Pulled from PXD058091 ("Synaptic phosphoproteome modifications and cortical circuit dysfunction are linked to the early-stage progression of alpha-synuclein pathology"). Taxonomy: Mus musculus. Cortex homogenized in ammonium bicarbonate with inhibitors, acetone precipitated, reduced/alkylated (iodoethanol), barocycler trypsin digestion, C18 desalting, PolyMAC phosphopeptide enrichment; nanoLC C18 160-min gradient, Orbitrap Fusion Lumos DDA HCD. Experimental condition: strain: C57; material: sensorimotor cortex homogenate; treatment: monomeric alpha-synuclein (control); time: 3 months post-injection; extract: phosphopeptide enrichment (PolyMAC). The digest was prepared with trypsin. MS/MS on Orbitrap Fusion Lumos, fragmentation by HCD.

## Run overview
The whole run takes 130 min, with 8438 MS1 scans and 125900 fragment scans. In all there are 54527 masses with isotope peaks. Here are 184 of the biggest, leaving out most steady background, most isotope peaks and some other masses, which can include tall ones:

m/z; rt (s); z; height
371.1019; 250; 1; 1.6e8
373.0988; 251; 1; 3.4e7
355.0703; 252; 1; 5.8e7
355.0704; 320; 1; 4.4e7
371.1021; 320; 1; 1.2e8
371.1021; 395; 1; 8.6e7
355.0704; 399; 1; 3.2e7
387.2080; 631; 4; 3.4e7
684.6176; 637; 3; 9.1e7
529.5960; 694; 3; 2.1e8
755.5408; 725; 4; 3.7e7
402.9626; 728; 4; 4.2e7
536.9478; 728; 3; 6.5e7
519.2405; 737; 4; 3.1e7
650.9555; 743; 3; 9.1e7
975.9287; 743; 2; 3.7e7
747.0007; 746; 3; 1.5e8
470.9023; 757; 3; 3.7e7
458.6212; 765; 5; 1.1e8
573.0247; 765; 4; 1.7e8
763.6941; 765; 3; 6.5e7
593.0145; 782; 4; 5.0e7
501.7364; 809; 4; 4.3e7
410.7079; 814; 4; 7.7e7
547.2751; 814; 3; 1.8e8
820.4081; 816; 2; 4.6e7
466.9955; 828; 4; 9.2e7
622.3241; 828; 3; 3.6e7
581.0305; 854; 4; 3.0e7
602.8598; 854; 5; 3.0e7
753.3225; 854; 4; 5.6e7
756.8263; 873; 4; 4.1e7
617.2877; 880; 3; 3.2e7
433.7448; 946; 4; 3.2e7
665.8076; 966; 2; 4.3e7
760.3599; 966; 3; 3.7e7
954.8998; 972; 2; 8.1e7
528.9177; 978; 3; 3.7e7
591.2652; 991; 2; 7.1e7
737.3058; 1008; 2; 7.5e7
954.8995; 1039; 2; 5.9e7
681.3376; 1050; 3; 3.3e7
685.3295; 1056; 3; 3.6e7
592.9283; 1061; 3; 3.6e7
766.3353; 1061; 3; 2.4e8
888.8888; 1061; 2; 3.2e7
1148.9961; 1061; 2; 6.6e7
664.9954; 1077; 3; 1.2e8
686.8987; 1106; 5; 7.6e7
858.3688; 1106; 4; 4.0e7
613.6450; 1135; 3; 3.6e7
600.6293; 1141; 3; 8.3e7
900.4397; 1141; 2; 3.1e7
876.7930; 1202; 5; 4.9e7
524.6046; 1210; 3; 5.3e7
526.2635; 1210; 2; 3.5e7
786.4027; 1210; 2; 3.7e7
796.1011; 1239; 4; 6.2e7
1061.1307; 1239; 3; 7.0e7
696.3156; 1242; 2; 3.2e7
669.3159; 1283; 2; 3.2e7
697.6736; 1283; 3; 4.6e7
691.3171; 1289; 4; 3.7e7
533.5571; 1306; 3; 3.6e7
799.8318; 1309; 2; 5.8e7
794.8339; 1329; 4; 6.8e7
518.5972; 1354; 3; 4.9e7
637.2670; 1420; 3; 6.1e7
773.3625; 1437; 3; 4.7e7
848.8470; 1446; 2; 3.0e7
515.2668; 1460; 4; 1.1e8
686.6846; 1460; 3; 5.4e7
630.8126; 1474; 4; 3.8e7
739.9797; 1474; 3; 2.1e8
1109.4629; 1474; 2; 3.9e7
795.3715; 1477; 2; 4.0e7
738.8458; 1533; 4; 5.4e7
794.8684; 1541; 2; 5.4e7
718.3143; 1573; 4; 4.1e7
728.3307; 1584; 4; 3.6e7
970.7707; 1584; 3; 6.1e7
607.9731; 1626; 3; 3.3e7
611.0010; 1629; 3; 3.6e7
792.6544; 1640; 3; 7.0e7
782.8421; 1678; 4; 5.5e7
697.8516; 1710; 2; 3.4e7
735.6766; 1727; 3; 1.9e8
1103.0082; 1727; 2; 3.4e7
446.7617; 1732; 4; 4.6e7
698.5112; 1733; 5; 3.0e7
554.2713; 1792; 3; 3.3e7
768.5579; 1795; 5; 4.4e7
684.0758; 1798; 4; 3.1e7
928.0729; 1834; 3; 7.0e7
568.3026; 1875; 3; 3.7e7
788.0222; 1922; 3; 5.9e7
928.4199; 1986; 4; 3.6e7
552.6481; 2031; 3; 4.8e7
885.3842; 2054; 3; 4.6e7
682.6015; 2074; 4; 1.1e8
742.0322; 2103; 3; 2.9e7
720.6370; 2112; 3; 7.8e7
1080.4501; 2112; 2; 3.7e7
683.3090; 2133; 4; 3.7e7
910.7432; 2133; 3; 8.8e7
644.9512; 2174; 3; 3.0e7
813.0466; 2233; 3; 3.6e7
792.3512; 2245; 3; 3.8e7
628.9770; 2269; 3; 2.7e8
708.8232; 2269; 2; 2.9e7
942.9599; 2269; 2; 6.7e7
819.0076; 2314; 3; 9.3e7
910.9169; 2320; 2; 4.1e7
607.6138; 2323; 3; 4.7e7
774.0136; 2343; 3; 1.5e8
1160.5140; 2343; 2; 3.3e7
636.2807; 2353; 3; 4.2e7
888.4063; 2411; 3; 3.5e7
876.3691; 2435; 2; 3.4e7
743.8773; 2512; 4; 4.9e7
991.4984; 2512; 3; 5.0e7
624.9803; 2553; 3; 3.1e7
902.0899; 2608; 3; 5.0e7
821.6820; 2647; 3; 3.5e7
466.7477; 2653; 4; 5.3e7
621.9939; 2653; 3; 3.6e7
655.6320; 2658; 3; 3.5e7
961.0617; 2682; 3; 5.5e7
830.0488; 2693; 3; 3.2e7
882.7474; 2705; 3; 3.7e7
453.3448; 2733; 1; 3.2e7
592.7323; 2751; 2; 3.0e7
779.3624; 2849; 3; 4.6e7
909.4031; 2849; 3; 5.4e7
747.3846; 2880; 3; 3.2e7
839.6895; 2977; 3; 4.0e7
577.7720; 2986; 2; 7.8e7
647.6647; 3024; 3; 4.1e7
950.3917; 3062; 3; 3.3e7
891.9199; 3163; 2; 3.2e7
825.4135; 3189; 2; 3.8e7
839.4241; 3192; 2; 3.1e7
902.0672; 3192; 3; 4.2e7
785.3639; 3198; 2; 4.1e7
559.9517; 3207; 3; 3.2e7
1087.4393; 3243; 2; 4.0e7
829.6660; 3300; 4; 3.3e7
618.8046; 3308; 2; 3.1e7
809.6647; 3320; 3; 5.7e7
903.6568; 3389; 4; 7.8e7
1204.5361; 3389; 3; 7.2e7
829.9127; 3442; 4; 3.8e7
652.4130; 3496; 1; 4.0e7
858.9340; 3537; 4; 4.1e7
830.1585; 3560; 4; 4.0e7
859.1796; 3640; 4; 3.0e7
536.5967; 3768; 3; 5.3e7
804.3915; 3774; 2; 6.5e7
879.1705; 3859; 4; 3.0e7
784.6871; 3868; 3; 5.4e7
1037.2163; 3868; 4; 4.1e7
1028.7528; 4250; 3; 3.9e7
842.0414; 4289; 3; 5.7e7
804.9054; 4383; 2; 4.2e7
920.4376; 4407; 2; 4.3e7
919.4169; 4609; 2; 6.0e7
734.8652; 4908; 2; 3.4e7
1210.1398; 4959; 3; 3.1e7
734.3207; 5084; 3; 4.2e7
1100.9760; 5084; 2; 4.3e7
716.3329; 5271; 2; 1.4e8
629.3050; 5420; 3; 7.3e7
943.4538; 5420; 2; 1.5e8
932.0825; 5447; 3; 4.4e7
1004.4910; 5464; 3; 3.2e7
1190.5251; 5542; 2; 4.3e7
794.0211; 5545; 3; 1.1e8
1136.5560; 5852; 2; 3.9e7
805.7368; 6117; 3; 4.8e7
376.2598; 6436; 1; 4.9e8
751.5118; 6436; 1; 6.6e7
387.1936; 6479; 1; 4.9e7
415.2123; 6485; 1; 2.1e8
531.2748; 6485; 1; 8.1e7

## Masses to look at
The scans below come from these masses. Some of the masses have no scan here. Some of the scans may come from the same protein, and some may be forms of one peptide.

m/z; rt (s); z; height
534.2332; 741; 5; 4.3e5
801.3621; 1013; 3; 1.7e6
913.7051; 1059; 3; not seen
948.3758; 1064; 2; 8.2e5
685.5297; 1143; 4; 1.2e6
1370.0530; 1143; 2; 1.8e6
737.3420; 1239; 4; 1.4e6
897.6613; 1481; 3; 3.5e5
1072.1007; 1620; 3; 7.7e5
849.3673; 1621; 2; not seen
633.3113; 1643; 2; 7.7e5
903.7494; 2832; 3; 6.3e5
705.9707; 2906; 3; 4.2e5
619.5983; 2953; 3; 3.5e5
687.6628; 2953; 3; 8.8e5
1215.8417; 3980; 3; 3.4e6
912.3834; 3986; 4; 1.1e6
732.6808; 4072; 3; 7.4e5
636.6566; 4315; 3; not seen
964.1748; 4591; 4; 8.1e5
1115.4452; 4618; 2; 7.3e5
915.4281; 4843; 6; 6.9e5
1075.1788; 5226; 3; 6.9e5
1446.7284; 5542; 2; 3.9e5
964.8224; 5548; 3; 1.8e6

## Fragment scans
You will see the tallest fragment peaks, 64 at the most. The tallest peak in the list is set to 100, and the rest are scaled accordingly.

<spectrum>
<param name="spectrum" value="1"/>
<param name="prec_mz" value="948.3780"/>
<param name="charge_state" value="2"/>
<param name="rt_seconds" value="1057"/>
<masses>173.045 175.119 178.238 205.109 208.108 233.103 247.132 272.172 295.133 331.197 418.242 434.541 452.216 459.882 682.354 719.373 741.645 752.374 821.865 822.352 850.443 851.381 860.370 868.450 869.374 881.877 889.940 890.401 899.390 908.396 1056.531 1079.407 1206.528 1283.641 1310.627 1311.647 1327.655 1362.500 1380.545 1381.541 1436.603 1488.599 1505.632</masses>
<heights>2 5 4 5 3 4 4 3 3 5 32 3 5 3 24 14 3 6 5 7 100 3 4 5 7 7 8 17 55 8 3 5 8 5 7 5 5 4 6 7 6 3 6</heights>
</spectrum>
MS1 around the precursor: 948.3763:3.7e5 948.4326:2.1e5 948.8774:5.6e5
Assignment: unassigned

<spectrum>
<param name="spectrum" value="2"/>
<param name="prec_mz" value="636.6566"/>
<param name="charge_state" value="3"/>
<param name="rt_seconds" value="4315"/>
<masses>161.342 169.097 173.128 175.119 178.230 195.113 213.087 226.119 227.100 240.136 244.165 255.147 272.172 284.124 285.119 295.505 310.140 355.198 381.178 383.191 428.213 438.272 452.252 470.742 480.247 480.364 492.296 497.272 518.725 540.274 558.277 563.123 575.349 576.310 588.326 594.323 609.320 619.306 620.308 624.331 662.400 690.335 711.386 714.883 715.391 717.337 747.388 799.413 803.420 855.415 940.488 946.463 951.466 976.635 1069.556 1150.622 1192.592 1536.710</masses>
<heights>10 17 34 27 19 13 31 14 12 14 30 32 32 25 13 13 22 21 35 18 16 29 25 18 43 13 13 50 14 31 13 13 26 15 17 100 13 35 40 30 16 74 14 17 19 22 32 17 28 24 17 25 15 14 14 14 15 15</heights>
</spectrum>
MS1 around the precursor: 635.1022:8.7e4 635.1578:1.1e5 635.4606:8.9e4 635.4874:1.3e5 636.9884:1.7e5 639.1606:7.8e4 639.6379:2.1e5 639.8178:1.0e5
Assignment: [Acetyl]-TSESTLPPVVPPLHS[Phospho]PK, 90%
From: Cold shock domain-containing protein C2 (Csdc2, Q91YQ3)
Interpreted peaks:
244.17	y_2
428.21	y_7^2
1150.62	y_10
624.33	y_11^2
855.42	b_8
575.35	y_11-H3PO4^2
213.09	b_2-H2O

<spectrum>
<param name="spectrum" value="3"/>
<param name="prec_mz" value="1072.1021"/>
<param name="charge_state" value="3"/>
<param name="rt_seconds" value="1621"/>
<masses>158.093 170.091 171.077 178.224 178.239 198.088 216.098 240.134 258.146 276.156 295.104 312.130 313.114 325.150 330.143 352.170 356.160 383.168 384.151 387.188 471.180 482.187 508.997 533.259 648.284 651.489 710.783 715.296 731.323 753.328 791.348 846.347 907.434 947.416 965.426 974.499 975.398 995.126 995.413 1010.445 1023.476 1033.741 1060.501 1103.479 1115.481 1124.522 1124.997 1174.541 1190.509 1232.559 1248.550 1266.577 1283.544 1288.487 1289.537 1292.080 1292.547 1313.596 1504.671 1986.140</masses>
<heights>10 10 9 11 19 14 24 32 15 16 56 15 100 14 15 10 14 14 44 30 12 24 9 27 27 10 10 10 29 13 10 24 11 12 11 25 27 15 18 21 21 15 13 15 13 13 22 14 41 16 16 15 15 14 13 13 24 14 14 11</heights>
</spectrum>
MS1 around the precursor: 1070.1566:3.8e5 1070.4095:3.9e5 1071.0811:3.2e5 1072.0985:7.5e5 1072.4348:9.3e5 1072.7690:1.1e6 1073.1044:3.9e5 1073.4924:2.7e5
Assignment: QSNASS[Phospho]DVEVEEKETNVSKEDT[Phospho]DQEEK, 90% / QSNAS[Phospho]SDVEVEEKETNVSKEDT[Phospho]DQEEK, 5%
These differ only in where the modification sits.
From: PC4 and SFRS1-interacting protein (Psip1, Q99JF8)
Interpreted peaks, taking the likeliest candidate:
276.16	y_2
533.26	y_4
648.28	y_5
1288.49	y_10
216.10	b_2
330.14	b_3
258.15	y_2-H2O
387.19	y_3-H2O
731.32	y_6-H3PO4
846.35	y_7-H3PO4
975.40	y_8-H3PO4
1103.48	y_9-H3PO4
1190.51	y_10-H3PO4
1504.67	y_13-H3PO4
1010.45	y_17-H3PO4^2
1124.52	y_19-H3PO4^2
198.09	b_2-H2O
312.13	b_3-H2O
313.11	b_3-NH3
383.17	b_4-H2O
384.15	b_4-NH3
471.18	b_5-NH3
1292.55	b_23-H3PO4^2

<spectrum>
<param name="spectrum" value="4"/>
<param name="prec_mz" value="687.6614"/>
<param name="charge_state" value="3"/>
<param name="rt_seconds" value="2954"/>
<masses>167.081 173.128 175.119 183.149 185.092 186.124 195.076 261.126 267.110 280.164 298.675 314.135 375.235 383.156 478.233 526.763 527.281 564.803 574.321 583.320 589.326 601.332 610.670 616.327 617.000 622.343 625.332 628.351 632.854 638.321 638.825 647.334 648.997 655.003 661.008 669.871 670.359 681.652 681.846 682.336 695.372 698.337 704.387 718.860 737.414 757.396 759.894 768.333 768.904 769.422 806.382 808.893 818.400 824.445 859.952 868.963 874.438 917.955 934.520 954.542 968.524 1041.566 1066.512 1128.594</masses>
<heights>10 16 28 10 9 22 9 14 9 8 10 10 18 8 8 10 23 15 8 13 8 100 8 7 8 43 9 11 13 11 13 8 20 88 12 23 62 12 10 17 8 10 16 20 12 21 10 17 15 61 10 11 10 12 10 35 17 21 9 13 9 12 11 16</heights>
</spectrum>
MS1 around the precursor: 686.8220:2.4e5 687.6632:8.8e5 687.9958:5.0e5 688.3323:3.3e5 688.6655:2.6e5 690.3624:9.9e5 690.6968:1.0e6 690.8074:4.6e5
Assignment: KSLES[Phospho]PLSSGKVS[Phospho]PESIR, 95%
From: Protein turtle homolog B (Igsf9b, E9PZ19)
Interpreted peaks:
175.12	y_1
375.24	y_3
601.33	y_5
768.33	y_6
526.76	y_9^2
718.86	y_13^2
647.33	b_12^2
583.32	y_5-H2O
670.36	y_6-H3PO4
769.42	y_7-H3PO4
954.54	y_9-H3PO4
1041.57	y_10-H3PO4
1128.59	y_11-H3PO4
564.80	y_11-H3PO4^2
669.87	y_13-H3PO4^2
874.44	y_16-H3PO4^2
917.96	y_17-H3PO4^2
527.28	b_5-H3PO4
737.41	b_7-H3PO4
824.45	b_8-H3PO4
968.52	b_10-H3PO4
638.32	b_12-H2O^2
638.83	b_12-NH3^2
681.85	b_13-H3PO4^2
655.00	precursor-H3PO4^3
681.65	precursor-H2O^3
186.12	int GK
314.14	int PES

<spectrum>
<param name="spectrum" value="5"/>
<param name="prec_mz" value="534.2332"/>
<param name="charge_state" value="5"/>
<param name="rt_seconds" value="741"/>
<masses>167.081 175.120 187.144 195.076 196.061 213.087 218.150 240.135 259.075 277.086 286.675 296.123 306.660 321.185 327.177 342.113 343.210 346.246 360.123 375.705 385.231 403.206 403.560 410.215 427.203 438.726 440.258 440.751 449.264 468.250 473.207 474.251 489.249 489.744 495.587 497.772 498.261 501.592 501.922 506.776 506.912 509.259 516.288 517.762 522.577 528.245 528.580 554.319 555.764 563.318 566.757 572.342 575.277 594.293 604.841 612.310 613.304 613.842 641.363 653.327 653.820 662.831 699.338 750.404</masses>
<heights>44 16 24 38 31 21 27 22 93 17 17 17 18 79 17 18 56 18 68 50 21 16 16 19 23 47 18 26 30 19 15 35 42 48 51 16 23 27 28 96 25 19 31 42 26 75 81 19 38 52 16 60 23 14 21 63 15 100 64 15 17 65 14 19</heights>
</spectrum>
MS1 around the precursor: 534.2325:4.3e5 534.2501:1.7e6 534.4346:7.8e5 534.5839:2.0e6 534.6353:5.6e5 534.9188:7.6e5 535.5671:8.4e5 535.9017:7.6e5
Assignment: no reliable match

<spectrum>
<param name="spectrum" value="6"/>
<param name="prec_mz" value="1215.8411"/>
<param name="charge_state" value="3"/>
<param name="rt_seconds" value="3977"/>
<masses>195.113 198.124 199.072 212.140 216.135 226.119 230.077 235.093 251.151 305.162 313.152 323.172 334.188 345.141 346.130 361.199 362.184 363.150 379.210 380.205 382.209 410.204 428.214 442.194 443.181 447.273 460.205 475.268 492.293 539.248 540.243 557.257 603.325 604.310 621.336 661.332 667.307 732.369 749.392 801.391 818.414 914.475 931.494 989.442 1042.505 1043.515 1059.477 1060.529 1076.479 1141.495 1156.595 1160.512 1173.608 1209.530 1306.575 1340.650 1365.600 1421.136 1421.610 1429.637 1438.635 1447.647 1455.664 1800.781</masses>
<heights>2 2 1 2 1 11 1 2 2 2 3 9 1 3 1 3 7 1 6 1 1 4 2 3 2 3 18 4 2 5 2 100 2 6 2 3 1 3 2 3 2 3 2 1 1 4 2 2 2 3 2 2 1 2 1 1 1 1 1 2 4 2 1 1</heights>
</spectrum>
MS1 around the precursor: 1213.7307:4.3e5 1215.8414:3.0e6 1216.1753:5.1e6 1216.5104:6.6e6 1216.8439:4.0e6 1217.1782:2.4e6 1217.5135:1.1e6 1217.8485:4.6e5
Assignment: QLHIEGAS[Phospho]LELS[Phospho]DDDTESKTSDVNDTQPPQSE, 30% / QLHIEGAS[Phospho]LELSDDDTESKTS[Phospho]DVNDTQPPQSE, 20% / QLHIEGAS[Phospho]LELSDDDTES[Phospho]KTSDVNDTQPPQSE, 15% / QLHIEGAS[Phospho]LELSDDDTESKT[Phospho]SDVNDTQPPQSE, 10%
These differ only in where the modification sits.
From: Myosin-10 (Myh10, Q5SV64), if the peptide is right
Interpreted peaks, taking the likeliest candidate:
235.09	y_2
363.15	y_3
460.21	y_4
557.26	y_5
379.21	b_3
492.29	b_4
621.34	b_5
749.39	b_7
345.14	y_3-H2O
442.19	y_4-H2O
443.18	y_4-NH3
539.25	y_5-H2O
667.31	y_6-H2O
361.20	b_3-H2O
362.18	b_3-NH3
475.27	b_4-NH3
603.33	b_5-H2O
604.31	b_5-NH3
661.33	b_6-NH3
732.37	b_7-NH3
818.41	b_8-H3PO4
931.49	b_9-H3PO4
1141.50	b_10-NH3
1455.66	b_13-H3PO4
195.11	int PP
198.12	int QP-CO
216.14	int SK
226.12	int QP
230.08	int ND
251.15	int LH
313.15	int PQS
323.17	int QPP
410.20	int PPQS

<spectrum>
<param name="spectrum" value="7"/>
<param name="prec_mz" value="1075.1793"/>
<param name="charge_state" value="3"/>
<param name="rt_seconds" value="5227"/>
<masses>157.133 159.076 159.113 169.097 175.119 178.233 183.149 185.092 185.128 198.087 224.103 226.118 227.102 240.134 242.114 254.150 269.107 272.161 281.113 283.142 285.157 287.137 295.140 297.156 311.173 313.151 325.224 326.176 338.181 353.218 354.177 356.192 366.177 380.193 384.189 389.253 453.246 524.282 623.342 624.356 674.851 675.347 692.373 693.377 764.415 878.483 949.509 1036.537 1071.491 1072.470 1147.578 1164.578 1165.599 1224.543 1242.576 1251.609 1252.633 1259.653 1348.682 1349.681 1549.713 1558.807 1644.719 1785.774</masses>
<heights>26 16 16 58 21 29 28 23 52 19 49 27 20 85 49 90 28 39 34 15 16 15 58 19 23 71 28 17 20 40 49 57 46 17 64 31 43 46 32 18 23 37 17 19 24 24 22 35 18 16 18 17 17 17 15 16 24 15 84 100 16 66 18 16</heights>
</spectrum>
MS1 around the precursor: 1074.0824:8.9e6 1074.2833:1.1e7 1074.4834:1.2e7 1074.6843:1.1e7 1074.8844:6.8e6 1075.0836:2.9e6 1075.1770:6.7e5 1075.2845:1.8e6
Assignment: MHSSVTQATQTS[Phospho]PEVPLPSQSANFLDITR isolated at M+1, 55% / MHSSVTQATQT[Phospho]SPEVPLPSQSANFLDITR isolated at M+1, 10% / MHSS[Phospho]VTQATQTSPEVPLPSQSANFLDITR isolated at M+1, 10% / MHS[Phospho]SVTQATQTSPEVPLPSQSANFLDITR isolated at M+1, 10%
These differ only in where the modification sits.
From: Bridge-like lipid transfer protein family member 3B (Bltp3b, A2RSJ4), if the peptide is right
Interpreted peaks, taking the likeliest candidate:
175.12	y_1
389.25	y_3
764.42	y_6
878.48	y_7
949.51	y_8
1036.54	y_9
1164.58	y_10
1251.61	y_11
1348.68	y_12
674.85	y_12^2
1558.81	y_14
269.11	b_2
1071.49	b_10
1147.58	y_10-NH3
287.14	int QSA
295.14	int PSQ-H2O
313.15	int PSQ
675.35	y_12^2 iso1
1349.68	y_12 iso1

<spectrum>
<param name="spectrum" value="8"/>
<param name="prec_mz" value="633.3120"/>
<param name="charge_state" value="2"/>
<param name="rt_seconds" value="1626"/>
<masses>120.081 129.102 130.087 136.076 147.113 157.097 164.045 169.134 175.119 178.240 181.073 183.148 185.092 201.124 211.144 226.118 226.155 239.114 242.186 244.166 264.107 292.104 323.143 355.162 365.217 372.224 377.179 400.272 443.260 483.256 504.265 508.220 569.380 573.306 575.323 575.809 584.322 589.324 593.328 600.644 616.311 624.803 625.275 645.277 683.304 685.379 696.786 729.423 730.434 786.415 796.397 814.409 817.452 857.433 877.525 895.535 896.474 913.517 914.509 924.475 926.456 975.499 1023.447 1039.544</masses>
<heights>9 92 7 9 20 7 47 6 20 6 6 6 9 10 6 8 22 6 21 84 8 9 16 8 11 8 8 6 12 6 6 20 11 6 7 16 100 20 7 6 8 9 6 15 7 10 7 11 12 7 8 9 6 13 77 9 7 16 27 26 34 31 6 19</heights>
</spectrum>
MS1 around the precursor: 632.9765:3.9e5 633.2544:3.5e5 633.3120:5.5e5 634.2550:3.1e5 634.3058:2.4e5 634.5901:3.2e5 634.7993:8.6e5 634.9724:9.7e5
Assignment: KLS[Phospho]GDLEAGAPK, 99%
From: Treacle protein (Tcof1, O08784)
Interpreted peaks:
147.11	y_1
244.17	y_2
372.22	y_4
443.26	y_5
685.38	y_7
857.43	y_9
242.19	b_2
129.10	y_1-H2O
130.09	y_1-NH3
226.16	y_2-H2O
926.46	y_10-H3PO4
1039.54	y_11-H3PO4
483.26	b_5-H3PO4
924.48	b_10-H3PO4
584.32	precursor-H3PO4^2
624.80	precursor-NH3^2
226.12	int GAP

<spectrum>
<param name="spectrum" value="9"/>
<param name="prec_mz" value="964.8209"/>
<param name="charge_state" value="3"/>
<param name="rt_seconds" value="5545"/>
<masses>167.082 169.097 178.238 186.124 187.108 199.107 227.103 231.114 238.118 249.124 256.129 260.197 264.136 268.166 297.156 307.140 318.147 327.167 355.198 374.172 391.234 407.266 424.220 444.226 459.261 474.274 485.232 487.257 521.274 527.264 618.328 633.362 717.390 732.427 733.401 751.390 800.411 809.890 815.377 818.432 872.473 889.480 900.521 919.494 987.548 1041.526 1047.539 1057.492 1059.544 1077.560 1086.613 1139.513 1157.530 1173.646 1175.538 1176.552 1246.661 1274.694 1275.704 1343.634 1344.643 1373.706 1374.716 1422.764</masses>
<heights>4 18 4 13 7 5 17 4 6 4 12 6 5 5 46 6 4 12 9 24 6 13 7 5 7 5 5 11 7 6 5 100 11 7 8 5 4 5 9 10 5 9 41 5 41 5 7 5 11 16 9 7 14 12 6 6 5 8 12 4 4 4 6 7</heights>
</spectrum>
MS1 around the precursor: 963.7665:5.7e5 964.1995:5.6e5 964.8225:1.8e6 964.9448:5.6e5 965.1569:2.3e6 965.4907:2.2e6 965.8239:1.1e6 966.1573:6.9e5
Assignment: VSAS[Phospho]PPPVTASTPAQFTSVSPAVPEFLK, 90% / VS[Phospho]ASPPPVTASTPAQFTSVSPAVPEFLK, 5%
These differ only in where the modification sits.
From: Myocardin-related transcription factor B (Mrtfb, P59759)
Interpreted peaks, taking the likeliest candidate:
260.20	y_2
407.27	y_3
633.36	y_5
732.43	y_6
900.52	y_8
987.55	y_9
1086.61	y_10
1173.65	y_11
1274.69	y_12
187.11	b_2
815.38	b_8
1175.54	b_12
1343.63	b_14
169.10	b_2-H2O
327.17	b_4-H3PO4
424.22	b_5-H3PO4
521.27	b_6-H3PO4
618.33	b_7-H3PO4
717.39	b_8-H3PO4
818.43	b_9-H3PO4
889.48	b_10-H3PO4
1077.56	b_12-H3PO4
1157.53	b_12-H2O
1373.71	b_15-H3PO4
199.11	int TP
227.10	int PE
231.11	int FT-H2O
238.12	int SPA-H2O
249.12	int FT
256.13	int SPA
268.17	int PAV
297.16	int PAQ
355.20	int VSPA
374.17	int PEF
391.23	int PPPV
444.23	int PAQF
487.26	int PEFL
1275.70	y_12 iso1
1344.64	b_14 iso1
1374.72	b_15-H3PO4 iso1

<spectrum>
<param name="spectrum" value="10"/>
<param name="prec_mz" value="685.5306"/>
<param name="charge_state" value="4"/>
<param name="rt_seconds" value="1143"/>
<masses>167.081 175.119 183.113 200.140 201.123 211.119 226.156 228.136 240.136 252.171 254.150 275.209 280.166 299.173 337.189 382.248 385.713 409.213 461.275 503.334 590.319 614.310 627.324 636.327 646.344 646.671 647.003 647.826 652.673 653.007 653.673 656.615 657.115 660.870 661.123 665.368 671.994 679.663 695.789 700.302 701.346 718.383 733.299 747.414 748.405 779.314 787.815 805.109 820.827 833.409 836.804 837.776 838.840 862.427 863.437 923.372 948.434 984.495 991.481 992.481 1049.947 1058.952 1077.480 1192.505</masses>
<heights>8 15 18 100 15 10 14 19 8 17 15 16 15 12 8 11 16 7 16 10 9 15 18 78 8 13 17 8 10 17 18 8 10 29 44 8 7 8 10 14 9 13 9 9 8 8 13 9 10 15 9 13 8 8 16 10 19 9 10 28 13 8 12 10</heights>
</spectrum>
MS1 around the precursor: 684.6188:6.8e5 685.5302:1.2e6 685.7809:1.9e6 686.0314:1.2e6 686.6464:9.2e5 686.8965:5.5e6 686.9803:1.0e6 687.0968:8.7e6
Assignment: NLAKPGVTSTS[Phospho]DS[Phospho]EDEDDQEGEKK, 75% / NLAKPGVTS[Phospho]TSDS[Phospho]EDEDDQEGEKK, 10% / NLAKPGVT[Phospho]STSDS[Phospho]EDEDDQEGEKK, 5%
These differ only in where the modification sits.
From: PC4 and SFRS1-interacting protein (Psip1, Q99JF8)
Interpreted peaks, taking the likeliest candidate:
275.21	y_2
461.28	y_4
590.32	y_5
718.38	y_6
833.41	y_7
948.43	y_8
1077.48	y_9
1192.51	y_10
228.14	b_2
299.17	b_3
701.35	y_6-NH3
695.79	y_12-H3PO4^2
836.80	y_14-H3PO4^2
254.15	b_5-NH3^2
200.14	a_2
382.25	int KPGV

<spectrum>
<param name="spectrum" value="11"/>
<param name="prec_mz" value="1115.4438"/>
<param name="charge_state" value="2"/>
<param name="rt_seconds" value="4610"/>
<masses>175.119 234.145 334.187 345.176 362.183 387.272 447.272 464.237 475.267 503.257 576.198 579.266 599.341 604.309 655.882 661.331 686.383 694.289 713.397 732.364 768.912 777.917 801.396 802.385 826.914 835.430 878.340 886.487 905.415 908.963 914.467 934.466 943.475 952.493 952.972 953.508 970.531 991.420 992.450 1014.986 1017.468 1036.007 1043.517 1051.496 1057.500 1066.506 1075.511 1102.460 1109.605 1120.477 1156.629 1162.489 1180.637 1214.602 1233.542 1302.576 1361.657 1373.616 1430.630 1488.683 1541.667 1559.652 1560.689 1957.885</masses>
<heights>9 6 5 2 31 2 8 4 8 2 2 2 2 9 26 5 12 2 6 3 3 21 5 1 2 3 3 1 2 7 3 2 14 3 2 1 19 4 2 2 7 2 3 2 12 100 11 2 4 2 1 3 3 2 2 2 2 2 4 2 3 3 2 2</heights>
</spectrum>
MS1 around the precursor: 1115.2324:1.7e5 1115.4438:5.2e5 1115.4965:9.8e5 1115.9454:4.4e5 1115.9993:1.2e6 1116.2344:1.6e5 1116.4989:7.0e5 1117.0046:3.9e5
Assignment: [Gln->pyro-Glu]-QLHIEGAS[Phospho]LELS[Phospho]DDDTESK, 99%
From: Myosin-10 (Myh10, Q5SV64)
Interpreted peaks:
234.15	y_2
464.24	y_4
579.27	y_5
694.29	y_6
362.18	b_3
475.27	b_4
604.31	b_5
661.33	b_6
732.36	b_7
345.18	y_3-H2O
878.34	y_8-H3PO4
991.42	y_9-H3PO4
1233.54	y_11-H3PO4
801.40	b_8-H3PO4
914.47	b_9-H3PO4
1043.52	b_10-H3PO4
334.19	a_3
447.27	a_4

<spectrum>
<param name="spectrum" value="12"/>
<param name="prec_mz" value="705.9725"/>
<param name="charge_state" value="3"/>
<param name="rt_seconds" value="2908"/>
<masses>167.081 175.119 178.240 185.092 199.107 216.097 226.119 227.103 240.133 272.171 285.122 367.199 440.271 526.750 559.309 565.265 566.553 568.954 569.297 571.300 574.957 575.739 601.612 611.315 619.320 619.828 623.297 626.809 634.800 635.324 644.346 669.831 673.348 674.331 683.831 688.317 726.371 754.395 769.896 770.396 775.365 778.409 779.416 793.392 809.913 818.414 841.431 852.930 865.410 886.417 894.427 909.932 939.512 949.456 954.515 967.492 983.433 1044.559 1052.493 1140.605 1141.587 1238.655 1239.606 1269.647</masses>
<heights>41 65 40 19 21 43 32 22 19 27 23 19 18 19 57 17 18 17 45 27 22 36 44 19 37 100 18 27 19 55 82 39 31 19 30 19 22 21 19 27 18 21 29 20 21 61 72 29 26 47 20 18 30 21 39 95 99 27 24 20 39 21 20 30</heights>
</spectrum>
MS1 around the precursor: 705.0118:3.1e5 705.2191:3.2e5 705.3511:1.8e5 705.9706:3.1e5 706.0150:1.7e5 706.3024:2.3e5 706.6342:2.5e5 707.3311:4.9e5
Assignment: TNS[Phospho]PSIS[Phospho]PSMLSNAEHKR, 98%
From: Ataxin-2 (Atxn2, O70305)
Interpreted peaks:
175.12	y_1
440.27	y_3
754.40	y_6
841.43	y_7
954.52	y_8
1269.65	y_11
635.32	y_11^2
775.37	y_13^2
216.10	b_2
626.81	y_11-NH3^2
669.83	y_12-H3PO4^2
726.37	y_13-H3PO4^2
769.90	y_14-H3PO4^2
818.41	y_15-H3PO4^2
285.12	b_3-H3PO4
770.40	y_14-H3PO4^2 iso1

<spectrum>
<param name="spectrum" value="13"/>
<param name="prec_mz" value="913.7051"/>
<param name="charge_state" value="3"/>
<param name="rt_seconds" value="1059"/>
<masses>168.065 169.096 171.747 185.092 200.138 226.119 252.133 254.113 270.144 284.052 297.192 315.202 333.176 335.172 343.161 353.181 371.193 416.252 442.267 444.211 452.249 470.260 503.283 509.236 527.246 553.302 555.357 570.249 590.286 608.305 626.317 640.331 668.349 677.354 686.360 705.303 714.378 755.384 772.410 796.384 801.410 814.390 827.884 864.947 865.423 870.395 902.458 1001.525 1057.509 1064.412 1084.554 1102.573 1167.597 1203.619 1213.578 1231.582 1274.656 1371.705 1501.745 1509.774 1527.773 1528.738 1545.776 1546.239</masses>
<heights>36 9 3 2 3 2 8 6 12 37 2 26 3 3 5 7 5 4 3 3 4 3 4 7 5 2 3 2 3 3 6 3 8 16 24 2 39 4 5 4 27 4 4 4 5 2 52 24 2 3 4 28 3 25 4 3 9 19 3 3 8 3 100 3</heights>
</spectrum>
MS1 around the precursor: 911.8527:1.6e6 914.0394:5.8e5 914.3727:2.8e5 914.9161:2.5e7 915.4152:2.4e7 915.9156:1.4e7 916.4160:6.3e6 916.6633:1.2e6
Assignment: KNLAKPGVTSTS[Phospho]DS[Phospho]EDEDDQEGEK, 10% / KNLAKPGVTS[Phospho]TSDS[Phospho]EDEDDQEGEK, 10% / KNLAKPGVT[Phospho]STSDS[Phospho]EDEDDQEGEK, 5% / KNLAKPGVTS[Phospho]TS[Phospho]DSEDEDDQEGEK, 5%
These differ only in where the modification sits.
From: PC4 and SFRS1-interacting protein (Psip1, Q99JF8), if the peptide is right
Interpreted peaks, taking the likeliest candidate:
333.18	y_3
590.29	y_5
705.30	y_6
1064.41	y_9
555.36	b_5
444.21	y_4-H2O
226.12	b_2-NH3

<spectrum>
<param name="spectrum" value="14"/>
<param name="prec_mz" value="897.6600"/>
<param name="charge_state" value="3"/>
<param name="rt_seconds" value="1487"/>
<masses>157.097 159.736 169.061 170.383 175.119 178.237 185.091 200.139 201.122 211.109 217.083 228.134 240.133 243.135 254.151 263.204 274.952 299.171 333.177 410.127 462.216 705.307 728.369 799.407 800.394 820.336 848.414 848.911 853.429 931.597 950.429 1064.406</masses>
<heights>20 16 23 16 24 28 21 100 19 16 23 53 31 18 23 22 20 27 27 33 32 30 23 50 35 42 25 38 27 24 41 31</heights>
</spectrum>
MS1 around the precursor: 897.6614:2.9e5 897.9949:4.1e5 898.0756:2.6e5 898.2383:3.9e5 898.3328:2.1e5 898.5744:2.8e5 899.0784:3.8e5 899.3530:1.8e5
Assignment: NLAKPGVT[Phospho]S[Phospho]TS[Phospho]DSEDEDDQEGEK, 15% / NLAKPGVT[Phospho]S[Phospho]TSDS[Phospho]EDEDDQEGEK, 10% / NLAKPGVT[Phospho]STS[Phospho]DS[Phospho]EDEDDQEGEK, 10% / NLAKPGVTS[Phospho]TS[Phospho]DS[Phospho]EDEDDQEGEK, 10%
These differ only in where the modification sits.
From: PC4 and SFRS1-interacting protein (Psip1, Q99JF8), if the peptide is right
Interpreted peaks, taking the likeliest candidate:
333.18	y_3
462.22	y_4
705.31	y_6
820.34	y_7
1064.41	y_9
228.13	b_2
299.17	b_3
211.11	b_2-NH3
254.15	b_5-NH3^2
200.14	a_2

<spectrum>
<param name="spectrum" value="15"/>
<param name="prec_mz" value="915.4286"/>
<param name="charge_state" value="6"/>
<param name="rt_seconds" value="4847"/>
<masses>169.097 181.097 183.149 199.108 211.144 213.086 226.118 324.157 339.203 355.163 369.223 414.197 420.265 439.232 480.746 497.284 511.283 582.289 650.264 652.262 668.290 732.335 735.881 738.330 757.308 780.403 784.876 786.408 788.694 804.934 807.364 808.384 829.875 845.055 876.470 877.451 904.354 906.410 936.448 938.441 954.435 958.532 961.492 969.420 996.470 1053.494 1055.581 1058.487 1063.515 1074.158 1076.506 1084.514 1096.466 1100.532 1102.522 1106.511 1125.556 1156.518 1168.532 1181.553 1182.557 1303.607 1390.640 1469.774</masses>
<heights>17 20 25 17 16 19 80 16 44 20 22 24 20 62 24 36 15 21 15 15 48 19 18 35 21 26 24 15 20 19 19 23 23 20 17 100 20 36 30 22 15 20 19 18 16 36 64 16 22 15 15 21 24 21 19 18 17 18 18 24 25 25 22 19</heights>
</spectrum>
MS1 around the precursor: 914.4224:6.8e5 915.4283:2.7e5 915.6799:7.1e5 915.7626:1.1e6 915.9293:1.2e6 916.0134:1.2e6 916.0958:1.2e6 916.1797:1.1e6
Assignment: unidentified

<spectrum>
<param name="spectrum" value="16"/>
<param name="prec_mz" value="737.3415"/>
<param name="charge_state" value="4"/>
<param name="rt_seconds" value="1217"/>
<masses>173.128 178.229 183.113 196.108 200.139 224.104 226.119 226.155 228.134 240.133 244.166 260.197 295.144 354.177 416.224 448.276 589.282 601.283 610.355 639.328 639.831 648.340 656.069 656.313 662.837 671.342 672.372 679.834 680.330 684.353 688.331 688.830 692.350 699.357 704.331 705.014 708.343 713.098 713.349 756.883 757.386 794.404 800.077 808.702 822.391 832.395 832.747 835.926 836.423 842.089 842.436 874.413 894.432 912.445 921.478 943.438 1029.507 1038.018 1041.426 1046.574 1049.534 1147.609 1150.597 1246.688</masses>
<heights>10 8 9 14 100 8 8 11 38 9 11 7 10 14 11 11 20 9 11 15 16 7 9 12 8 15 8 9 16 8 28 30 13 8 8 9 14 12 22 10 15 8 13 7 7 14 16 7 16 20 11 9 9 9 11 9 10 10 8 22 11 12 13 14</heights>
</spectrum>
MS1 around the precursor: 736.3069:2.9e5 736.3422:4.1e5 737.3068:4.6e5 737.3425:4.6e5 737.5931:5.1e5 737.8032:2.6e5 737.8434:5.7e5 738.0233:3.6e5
Assignment: NLGS[Phospho]PPKS[Phospho]PTHASPQHTQTEKDSTLK, 65% / NLGS[Phospho]PPKSPTHAS[Phospho]PQHTQTEKDSTLK, 15% / NLGS[Phospho]PPKSPT[Phospho]HASPQHTQTEKDSTLK, 10%
These differ only in where the modification sits.
From: Bridge-like lipid transfer protein family member 3B (Bltp3b, A2RSJ4)
Interpreted peaks, taking the likeliest candidate:
260.20	y_2
448.28	y_4
921.48	y_8
1049.53	y_9
1150.60	y_10
756.88	y_13^2
835.93	y_15^2
832.40	y_22^3
228.13	b_2
699.36	y_12-H2O^2
1038.02	y_19-H3PO4^2
354.18	b_4-H3PO4
200.14	a_2
757.39	y_13^2 iso1

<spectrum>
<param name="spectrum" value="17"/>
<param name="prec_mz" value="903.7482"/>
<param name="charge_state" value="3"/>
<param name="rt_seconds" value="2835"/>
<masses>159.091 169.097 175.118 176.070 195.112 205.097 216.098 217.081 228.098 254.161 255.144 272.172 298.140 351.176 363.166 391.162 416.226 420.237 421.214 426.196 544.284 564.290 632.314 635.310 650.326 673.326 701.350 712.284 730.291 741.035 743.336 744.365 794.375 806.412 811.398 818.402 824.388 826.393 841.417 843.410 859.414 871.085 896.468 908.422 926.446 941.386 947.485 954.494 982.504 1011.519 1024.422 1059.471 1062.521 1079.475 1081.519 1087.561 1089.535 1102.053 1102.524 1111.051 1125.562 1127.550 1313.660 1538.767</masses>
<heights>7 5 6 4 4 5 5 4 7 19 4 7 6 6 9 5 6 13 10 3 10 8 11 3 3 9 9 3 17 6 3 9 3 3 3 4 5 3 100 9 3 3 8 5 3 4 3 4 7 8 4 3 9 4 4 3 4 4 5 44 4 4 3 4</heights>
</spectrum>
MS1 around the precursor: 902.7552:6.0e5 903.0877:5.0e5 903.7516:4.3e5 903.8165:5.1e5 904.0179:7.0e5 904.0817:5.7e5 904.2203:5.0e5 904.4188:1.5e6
Assignment: S[Phospho]ASYPC[Carbamidomethyl]ATPRPGAPETTALHGGFQR, 55% / SAS[Phospho]YPC[Carbamidomethyl]ATPRPGAPETTALHGGFQR, 40%
These differ only in where the modification sits.
From: Autophagy-related protein 9A (Atg9a, Q68FE2)
Interpreted peaks, taking the likeliest candidate:
175.12	y_1
564.29	y_5
701.35	y_6
351.18	y_6^2
1087.56	y_10
544.28	y_10^2
1313.66	y_12
1538.77	y_15
896.47	y_17^2
982.50	y_19^2
1062.52	y_20^2
1111.05	y_21^2
1102.05	y_21-H2O^2
1102.52	y_21-NH3^2
228.10	b_3-H3PO4
391.16	b_4-H3PO4
871.09	precursor-H3PO4^3
298.14	int APE

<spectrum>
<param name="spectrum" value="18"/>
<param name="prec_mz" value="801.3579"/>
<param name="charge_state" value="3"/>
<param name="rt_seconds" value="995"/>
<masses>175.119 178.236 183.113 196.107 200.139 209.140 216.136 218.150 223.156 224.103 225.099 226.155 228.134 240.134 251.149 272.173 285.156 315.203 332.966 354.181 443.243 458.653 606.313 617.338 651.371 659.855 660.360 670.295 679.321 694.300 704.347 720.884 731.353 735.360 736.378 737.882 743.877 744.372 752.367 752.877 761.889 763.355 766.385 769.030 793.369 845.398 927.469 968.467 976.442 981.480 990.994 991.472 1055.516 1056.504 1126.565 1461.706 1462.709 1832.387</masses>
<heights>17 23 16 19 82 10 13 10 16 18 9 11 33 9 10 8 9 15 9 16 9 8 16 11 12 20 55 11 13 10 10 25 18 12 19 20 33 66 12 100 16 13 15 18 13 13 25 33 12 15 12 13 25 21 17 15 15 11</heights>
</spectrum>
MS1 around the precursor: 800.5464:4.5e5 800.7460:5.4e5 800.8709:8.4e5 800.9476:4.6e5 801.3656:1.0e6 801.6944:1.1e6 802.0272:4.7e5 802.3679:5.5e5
Assignment: NLGS[Phospho]PPKS[Phospho]PTHASPQHTQTEK, 90%
From: Bridge-like lipid transfer protein family member 3B (Bltp3b, A2RSJ4)
Interpreted peaks:
606.31	y_5
968.47	y_8
1055.52	y_9
1126.57	y_10
1461.71	y_13
731.35	y_13^2
228.13	b_2
285.16	b_3
354.18	b_4-H3PO4
200.14	a_2
1462.71	y_13 iso1

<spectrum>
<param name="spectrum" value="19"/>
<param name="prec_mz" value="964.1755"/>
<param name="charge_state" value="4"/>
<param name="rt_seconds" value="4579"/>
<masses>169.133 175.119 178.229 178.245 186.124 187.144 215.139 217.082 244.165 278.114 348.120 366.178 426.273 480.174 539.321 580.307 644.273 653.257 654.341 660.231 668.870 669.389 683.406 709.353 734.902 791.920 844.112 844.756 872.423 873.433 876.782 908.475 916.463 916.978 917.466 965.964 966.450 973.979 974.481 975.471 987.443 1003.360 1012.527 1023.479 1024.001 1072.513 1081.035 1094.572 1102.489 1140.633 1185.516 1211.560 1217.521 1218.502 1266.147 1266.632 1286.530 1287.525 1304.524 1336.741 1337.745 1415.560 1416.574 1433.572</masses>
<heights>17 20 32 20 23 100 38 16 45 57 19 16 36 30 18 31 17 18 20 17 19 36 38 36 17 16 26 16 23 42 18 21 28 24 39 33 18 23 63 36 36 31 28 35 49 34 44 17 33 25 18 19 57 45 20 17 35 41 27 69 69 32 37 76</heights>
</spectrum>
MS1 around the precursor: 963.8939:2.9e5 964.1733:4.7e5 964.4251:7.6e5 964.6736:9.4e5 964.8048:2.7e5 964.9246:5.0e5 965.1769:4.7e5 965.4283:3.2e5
Assignment: TLLDHEYDDDSEYNVDSYNMPVKDVDKELS[Phospho]PK, 99%
From: Clavesin-2 (Clvs2, Q8BG92)
Interpreted peaks:
244.17	y_2
1072.51	y_18^2
215.14	b_2
580.31	b_5
709.35	b_6
872.42	b_7
987.44	b_8
1304.52	b_11
1433.57	b_12
426.27	y_4-H3PO4
683.41	y_6-H3PO4
1012.53	y_9-H3PO4
1140.63	y_10-H3PO4
1336.74	y_12-H3PO4
668.87	y_12-H3PO4^2
916.46	y_16-H3PO4^2
973.98	y_17-H3PO4^2
1286.53	b_11-H2O
1415.56	b_12-H2O
187.14	a_2
366.18	int LDH
480.17	int DSYN
539.32	int PVKDV
1287.53	b_11-H2O iso1
1337.75	y_12-H3PO4 iso1
1416.57	b_12-H2O iso1

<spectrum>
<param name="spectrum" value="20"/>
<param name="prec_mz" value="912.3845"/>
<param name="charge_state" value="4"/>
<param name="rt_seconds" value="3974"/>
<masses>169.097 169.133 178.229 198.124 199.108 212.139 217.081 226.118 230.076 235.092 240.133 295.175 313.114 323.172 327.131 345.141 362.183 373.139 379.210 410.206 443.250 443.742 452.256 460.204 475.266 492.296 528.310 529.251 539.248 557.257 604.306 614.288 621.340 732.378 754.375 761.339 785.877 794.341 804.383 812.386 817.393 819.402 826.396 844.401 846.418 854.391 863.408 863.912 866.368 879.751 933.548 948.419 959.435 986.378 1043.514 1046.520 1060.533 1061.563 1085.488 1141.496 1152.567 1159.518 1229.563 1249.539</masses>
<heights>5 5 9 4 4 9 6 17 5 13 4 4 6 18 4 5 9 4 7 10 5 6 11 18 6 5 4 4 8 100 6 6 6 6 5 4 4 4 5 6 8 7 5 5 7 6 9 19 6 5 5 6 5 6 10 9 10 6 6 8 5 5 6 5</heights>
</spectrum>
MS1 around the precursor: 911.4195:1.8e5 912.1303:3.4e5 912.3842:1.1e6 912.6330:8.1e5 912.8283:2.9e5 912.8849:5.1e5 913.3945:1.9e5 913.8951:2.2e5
Assignment: QLHIEGASLELSDDDTES[Phospho]KTS[Phospho]DVNDTQPPQSE isolated at M+1, 10% / QLHIEGAS[Phospho]LELS[Phospho]DDDTESKTSDVNDTQPPQSE isolated at M+1, 5% / QLHIEGASLELSDDDTESKT[Phospho]S[Phospho]DVNDTQPPQSE isolated at M+1, 5% / QLHIEGASLELSDDDTESKTS[Phospho]DVNDT[Phospho]QPPQSE isolated at M+1, 5%
These differ only in where the modification sits.
From: Myosin-10 (Myh10, Q5SV64), if the peptide is right
Interpreted peaks, taking the likeliest candidate:
235.09	y_2
460.20	y_4
557.26	y_5
379.21	b_3
492.30	b_4
621.34	b_5
475.27	b_9^2
812.39	b_15^2
217.08	y_2-H2O
345.14	y_3-H2O
539.25	y_5-H2O
362.18	b_3-NH3
604.31	b_5-NH3
732.38	b_7-NH3
819.40	b_8-NH3
410.21	b_8-NH3^2
1060.53	b_10-H2O
854.39	b_16-NH3^2
198.12	int QP-CO
226.12	int QP
323.17	int QPP
443.25	int SLEL

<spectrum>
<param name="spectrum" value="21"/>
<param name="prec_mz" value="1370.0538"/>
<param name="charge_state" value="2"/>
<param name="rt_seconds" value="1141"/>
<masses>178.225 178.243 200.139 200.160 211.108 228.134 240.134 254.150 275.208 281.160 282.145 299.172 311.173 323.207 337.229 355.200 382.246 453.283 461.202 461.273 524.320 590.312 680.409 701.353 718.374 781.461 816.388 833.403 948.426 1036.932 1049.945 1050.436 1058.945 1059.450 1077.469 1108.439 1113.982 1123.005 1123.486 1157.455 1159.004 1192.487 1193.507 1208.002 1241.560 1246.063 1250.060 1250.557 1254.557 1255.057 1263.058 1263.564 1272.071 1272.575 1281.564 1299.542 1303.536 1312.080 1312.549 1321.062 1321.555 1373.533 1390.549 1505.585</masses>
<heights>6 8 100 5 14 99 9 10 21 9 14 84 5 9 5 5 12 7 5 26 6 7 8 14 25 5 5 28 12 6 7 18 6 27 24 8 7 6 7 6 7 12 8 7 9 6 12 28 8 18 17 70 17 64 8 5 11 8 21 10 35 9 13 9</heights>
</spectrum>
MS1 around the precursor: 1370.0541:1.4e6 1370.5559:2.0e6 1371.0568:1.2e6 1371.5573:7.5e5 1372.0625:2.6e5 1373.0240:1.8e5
Assignment: NLAKPGVTS[Phospho]TSDS[Phospho]EDEDDQEGEKK, 40% / NLAKPGVTSTS[Phospho]DS[Phospho]EDEDDQEGEKK, 35% / NLAKPGVTST[Phospho]SDS[Phospho]EDEDDQEGEKK, 15%
These differ only in where the modification sits.
From: PC4 and SFRS1-interacting protein (Psip1, Q99JF8)
Interpreted peaks, taking the likeliest candidate:
275.21	y_2
461.27	y_4
590.31	y_5
718.37	y_6
833.40	y_7
948.43	y_8
1077.47	y_9
1192.49	y_10
228.13	b_2
299.17	b_3
524.32	b_5
680.41	b_7
781.46	b_8
701.35	y_6-NH3
1059.45	y_9-H2O
1303.54	y_11-H2O
1390.55	y_12-H3PO4
1505.59	y_13-H3PO4
211.11	b_2-NH3
281.16	b_3-H2O
282.15	b_3-NH3
200.14	a_2
1321.06	precursor-H3PO4^2
254.15	int PGV
355.20	int PGVT
382.25	int KPGV

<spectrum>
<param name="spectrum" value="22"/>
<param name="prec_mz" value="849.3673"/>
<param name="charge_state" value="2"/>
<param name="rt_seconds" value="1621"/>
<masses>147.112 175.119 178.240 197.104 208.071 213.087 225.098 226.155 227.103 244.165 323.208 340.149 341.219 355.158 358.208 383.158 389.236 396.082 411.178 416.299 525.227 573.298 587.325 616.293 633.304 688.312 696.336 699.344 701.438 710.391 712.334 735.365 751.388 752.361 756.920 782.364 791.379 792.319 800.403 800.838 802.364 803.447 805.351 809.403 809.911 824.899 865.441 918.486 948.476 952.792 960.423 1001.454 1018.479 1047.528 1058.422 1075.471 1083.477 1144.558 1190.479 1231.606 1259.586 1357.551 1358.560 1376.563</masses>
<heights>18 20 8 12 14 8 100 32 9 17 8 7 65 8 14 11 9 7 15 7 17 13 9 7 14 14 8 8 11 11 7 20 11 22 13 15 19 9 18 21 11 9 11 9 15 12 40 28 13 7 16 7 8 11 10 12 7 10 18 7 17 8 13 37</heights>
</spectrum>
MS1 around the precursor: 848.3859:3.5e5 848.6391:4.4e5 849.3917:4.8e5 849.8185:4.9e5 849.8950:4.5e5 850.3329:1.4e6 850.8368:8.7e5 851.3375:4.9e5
Assignment: [Gln->pyro-Glu]-QTSS[Phospho]SPEGC[Carbamidomethyl]GVEIKR, 50% / [Gln->pyro-Glu]-QTS[Phospho]SSPEGC[Carbamidomethyl]GVEIKR, 25% / [Gln->pyro-Glu]-QTSSS[Phospho]PEGC[Carbamidomethyl]GVEIKR, 10%
These differ only in where the modification sits.
From: DNA repair endonuclease XPF (Ercc4, Q9QZD4)
Interpreted peaks, taking the likeliest candidate:
175.12	y_1
416.30	y_3
701.44	y_6
918.49	y_8
1047.53	y_9
1231.61	y_11
213.09	b_2

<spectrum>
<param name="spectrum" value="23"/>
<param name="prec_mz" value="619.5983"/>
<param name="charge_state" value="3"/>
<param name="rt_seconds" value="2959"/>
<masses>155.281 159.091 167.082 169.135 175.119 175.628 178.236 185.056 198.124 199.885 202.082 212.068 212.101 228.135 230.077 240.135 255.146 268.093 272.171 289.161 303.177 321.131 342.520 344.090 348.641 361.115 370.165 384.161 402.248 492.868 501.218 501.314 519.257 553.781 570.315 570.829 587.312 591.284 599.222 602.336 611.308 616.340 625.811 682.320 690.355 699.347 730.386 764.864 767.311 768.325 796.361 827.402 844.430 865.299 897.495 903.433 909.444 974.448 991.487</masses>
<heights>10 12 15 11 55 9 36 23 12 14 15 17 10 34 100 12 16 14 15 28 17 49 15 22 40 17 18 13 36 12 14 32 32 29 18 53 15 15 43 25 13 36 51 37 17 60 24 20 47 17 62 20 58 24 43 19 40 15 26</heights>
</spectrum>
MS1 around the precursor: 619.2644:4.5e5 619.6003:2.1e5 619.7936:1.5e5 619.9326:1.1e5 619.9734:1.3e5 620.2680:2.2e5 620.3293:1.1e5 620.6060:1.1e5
Assignment: DNMFSGS[Phospho]KINYTENR isolated at M+1, 70% / DNMFS[Phospho]GSKINYTENR isolated at M+1, 25%
These differ only in where the modification sits.
From: Glucose-6-phosphate isomerase (Gpi, P06745)
Interpreted peaks, taking the likeliest candidate:
175.12	y_1
289.16	y_2
519.26	y_4
682.32	y_5
796.36	y_6
909.44	y_7
230.08	b_2
361.12	b_3
553.78	y_9-H3PO4^2
625.81	y_11-H3PO4^2
699.35	y_12-H3PO4^2
764.86	y_13-H3PO4^2
212.07	b_2-H2O
344.09	b_3-NH3
202.08	a_2

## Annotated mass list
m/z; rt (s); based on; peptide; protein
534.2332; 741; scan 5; unknown; -
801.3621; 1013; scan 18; NLGS[Phospho]PPKS[Phospho]PTHASPQHTQTEK; Bltp3b
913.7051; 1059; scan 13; KNLAKPGVTSTS[Phospho]DS[Phospho]EDEDDQEGEK (only a guess); Psip1, if the peptide is right
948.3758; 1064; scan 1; unknown; -
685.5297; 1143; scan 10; NLAKPGVTSTS[Phospho]DS[Phospho]EDEDDQEGEKK (site uncertain); Psip1
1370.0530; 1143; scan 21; NLAKPGVTS[Phospho]TSDS[Phospho]EDEDDQEGEKK (site uncertain); Psip1
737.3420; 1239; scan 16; NLGS[Phospho]PPKS[Phospho]PTHASPQHTQTEKDSTLK (site uncertain); Bltp3b
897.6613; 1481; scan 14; NLAKPGVT[Phospho]S[Phospho]TS[Phospho]DSEDEDDQEGEK (only a guess); Psip1, if the peptide is right
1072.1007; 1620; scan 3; QSNASS[Phospho]DVEVEEKETNVSKEDT[Phospho]DQEEK (site uncertain); Psip1
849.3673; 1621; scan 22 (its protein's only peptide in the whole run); [Gln->pyro-Glu]-QTSS[Phospho]SPEGC[Carbamidomethyl]GVEIKR (site uncertain); Ercc4 (rests on one peptide)
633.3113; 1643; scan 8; KLS[Phospho]GDLEAGAPK; Tcof1
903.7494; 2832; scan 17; S[Phospho]ASYPC[Carbamidomethyl]ATPRPGAPETTALHGGFQR (site uncertain); Atg9a
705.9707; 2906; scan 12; TNS[Phospho]PSIS[Phospho]PSMLSNAEHKR; Atxn2
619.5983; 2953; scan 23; DNMFSGS[Phospho]KINYTENR isolated at M+1 (site uncertain); Gpi
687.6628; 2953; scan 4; KSLES[Phospho]PLSSGKVS[Phospho]PESIR; Igsf9b
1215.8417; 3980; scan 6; QLHIEGAS[Phospho]LELS[Phospho]DDDTESKTSDVNDTQPPQSE (only a guess); Myh10, if the peptide is right
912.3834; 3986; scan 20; QLHIEGASLELSDDDTES[Phospho]KTS[Phospho]DVNDTQPPQSE isolated at M+1 (only a guess); Myh10, if the peptide is right
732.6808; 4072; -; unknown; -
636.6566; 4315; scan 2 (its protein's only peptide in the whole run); [Acetyl]-TSESTLPPVVPPLHS[Phospho]PK; Csdc2 (rests on one peptide)
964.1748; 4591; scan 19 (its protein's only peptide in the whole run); TLLDHEYDDDSEYNVDSYNMPVKDVDKELS[Phospho]PK; Clvs2 (rests on one peptide)
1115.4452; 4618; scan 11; [Gln->pyro-Glu]-QLHIEGAS[Phospho]LELS[Phospho]DDDTESK; Myh10
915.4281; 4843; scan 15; unknown; -
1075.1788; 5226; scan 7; MHSSVTQATQTS[Phospho]PEVPLPSQSANFLDITR isolated at M+1 (uncertain); Bltp3b, if the peptide is right
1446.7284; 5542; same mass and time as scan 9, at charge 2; VSAS[Phospho]PPPVTASTPAQFTSVSPAVPEFLK (site uncertain); Mrtfb
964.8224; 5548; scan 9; VSAS[Phospho]PPPVTASTPAQFTSVSPAVPEFLK (site uncertain); Mrtfb

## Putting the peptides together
- Scans 3, 10 and 21: 2 peptides of PC4 and SFRS1-interacting protein (Psip1, Q99JF8). These scans cover residues 101-127 and 262-285 of its 528 residues. Scans 13 and 14 may belong here too.
- Scans 16 and 18: 2 peptides of Bridge-like lipid transfer protein family member 3B (Bltp3b, A2RSJ4). These scans cover residues 411-436 of its 1457 residues. Scan 7 may belong here too.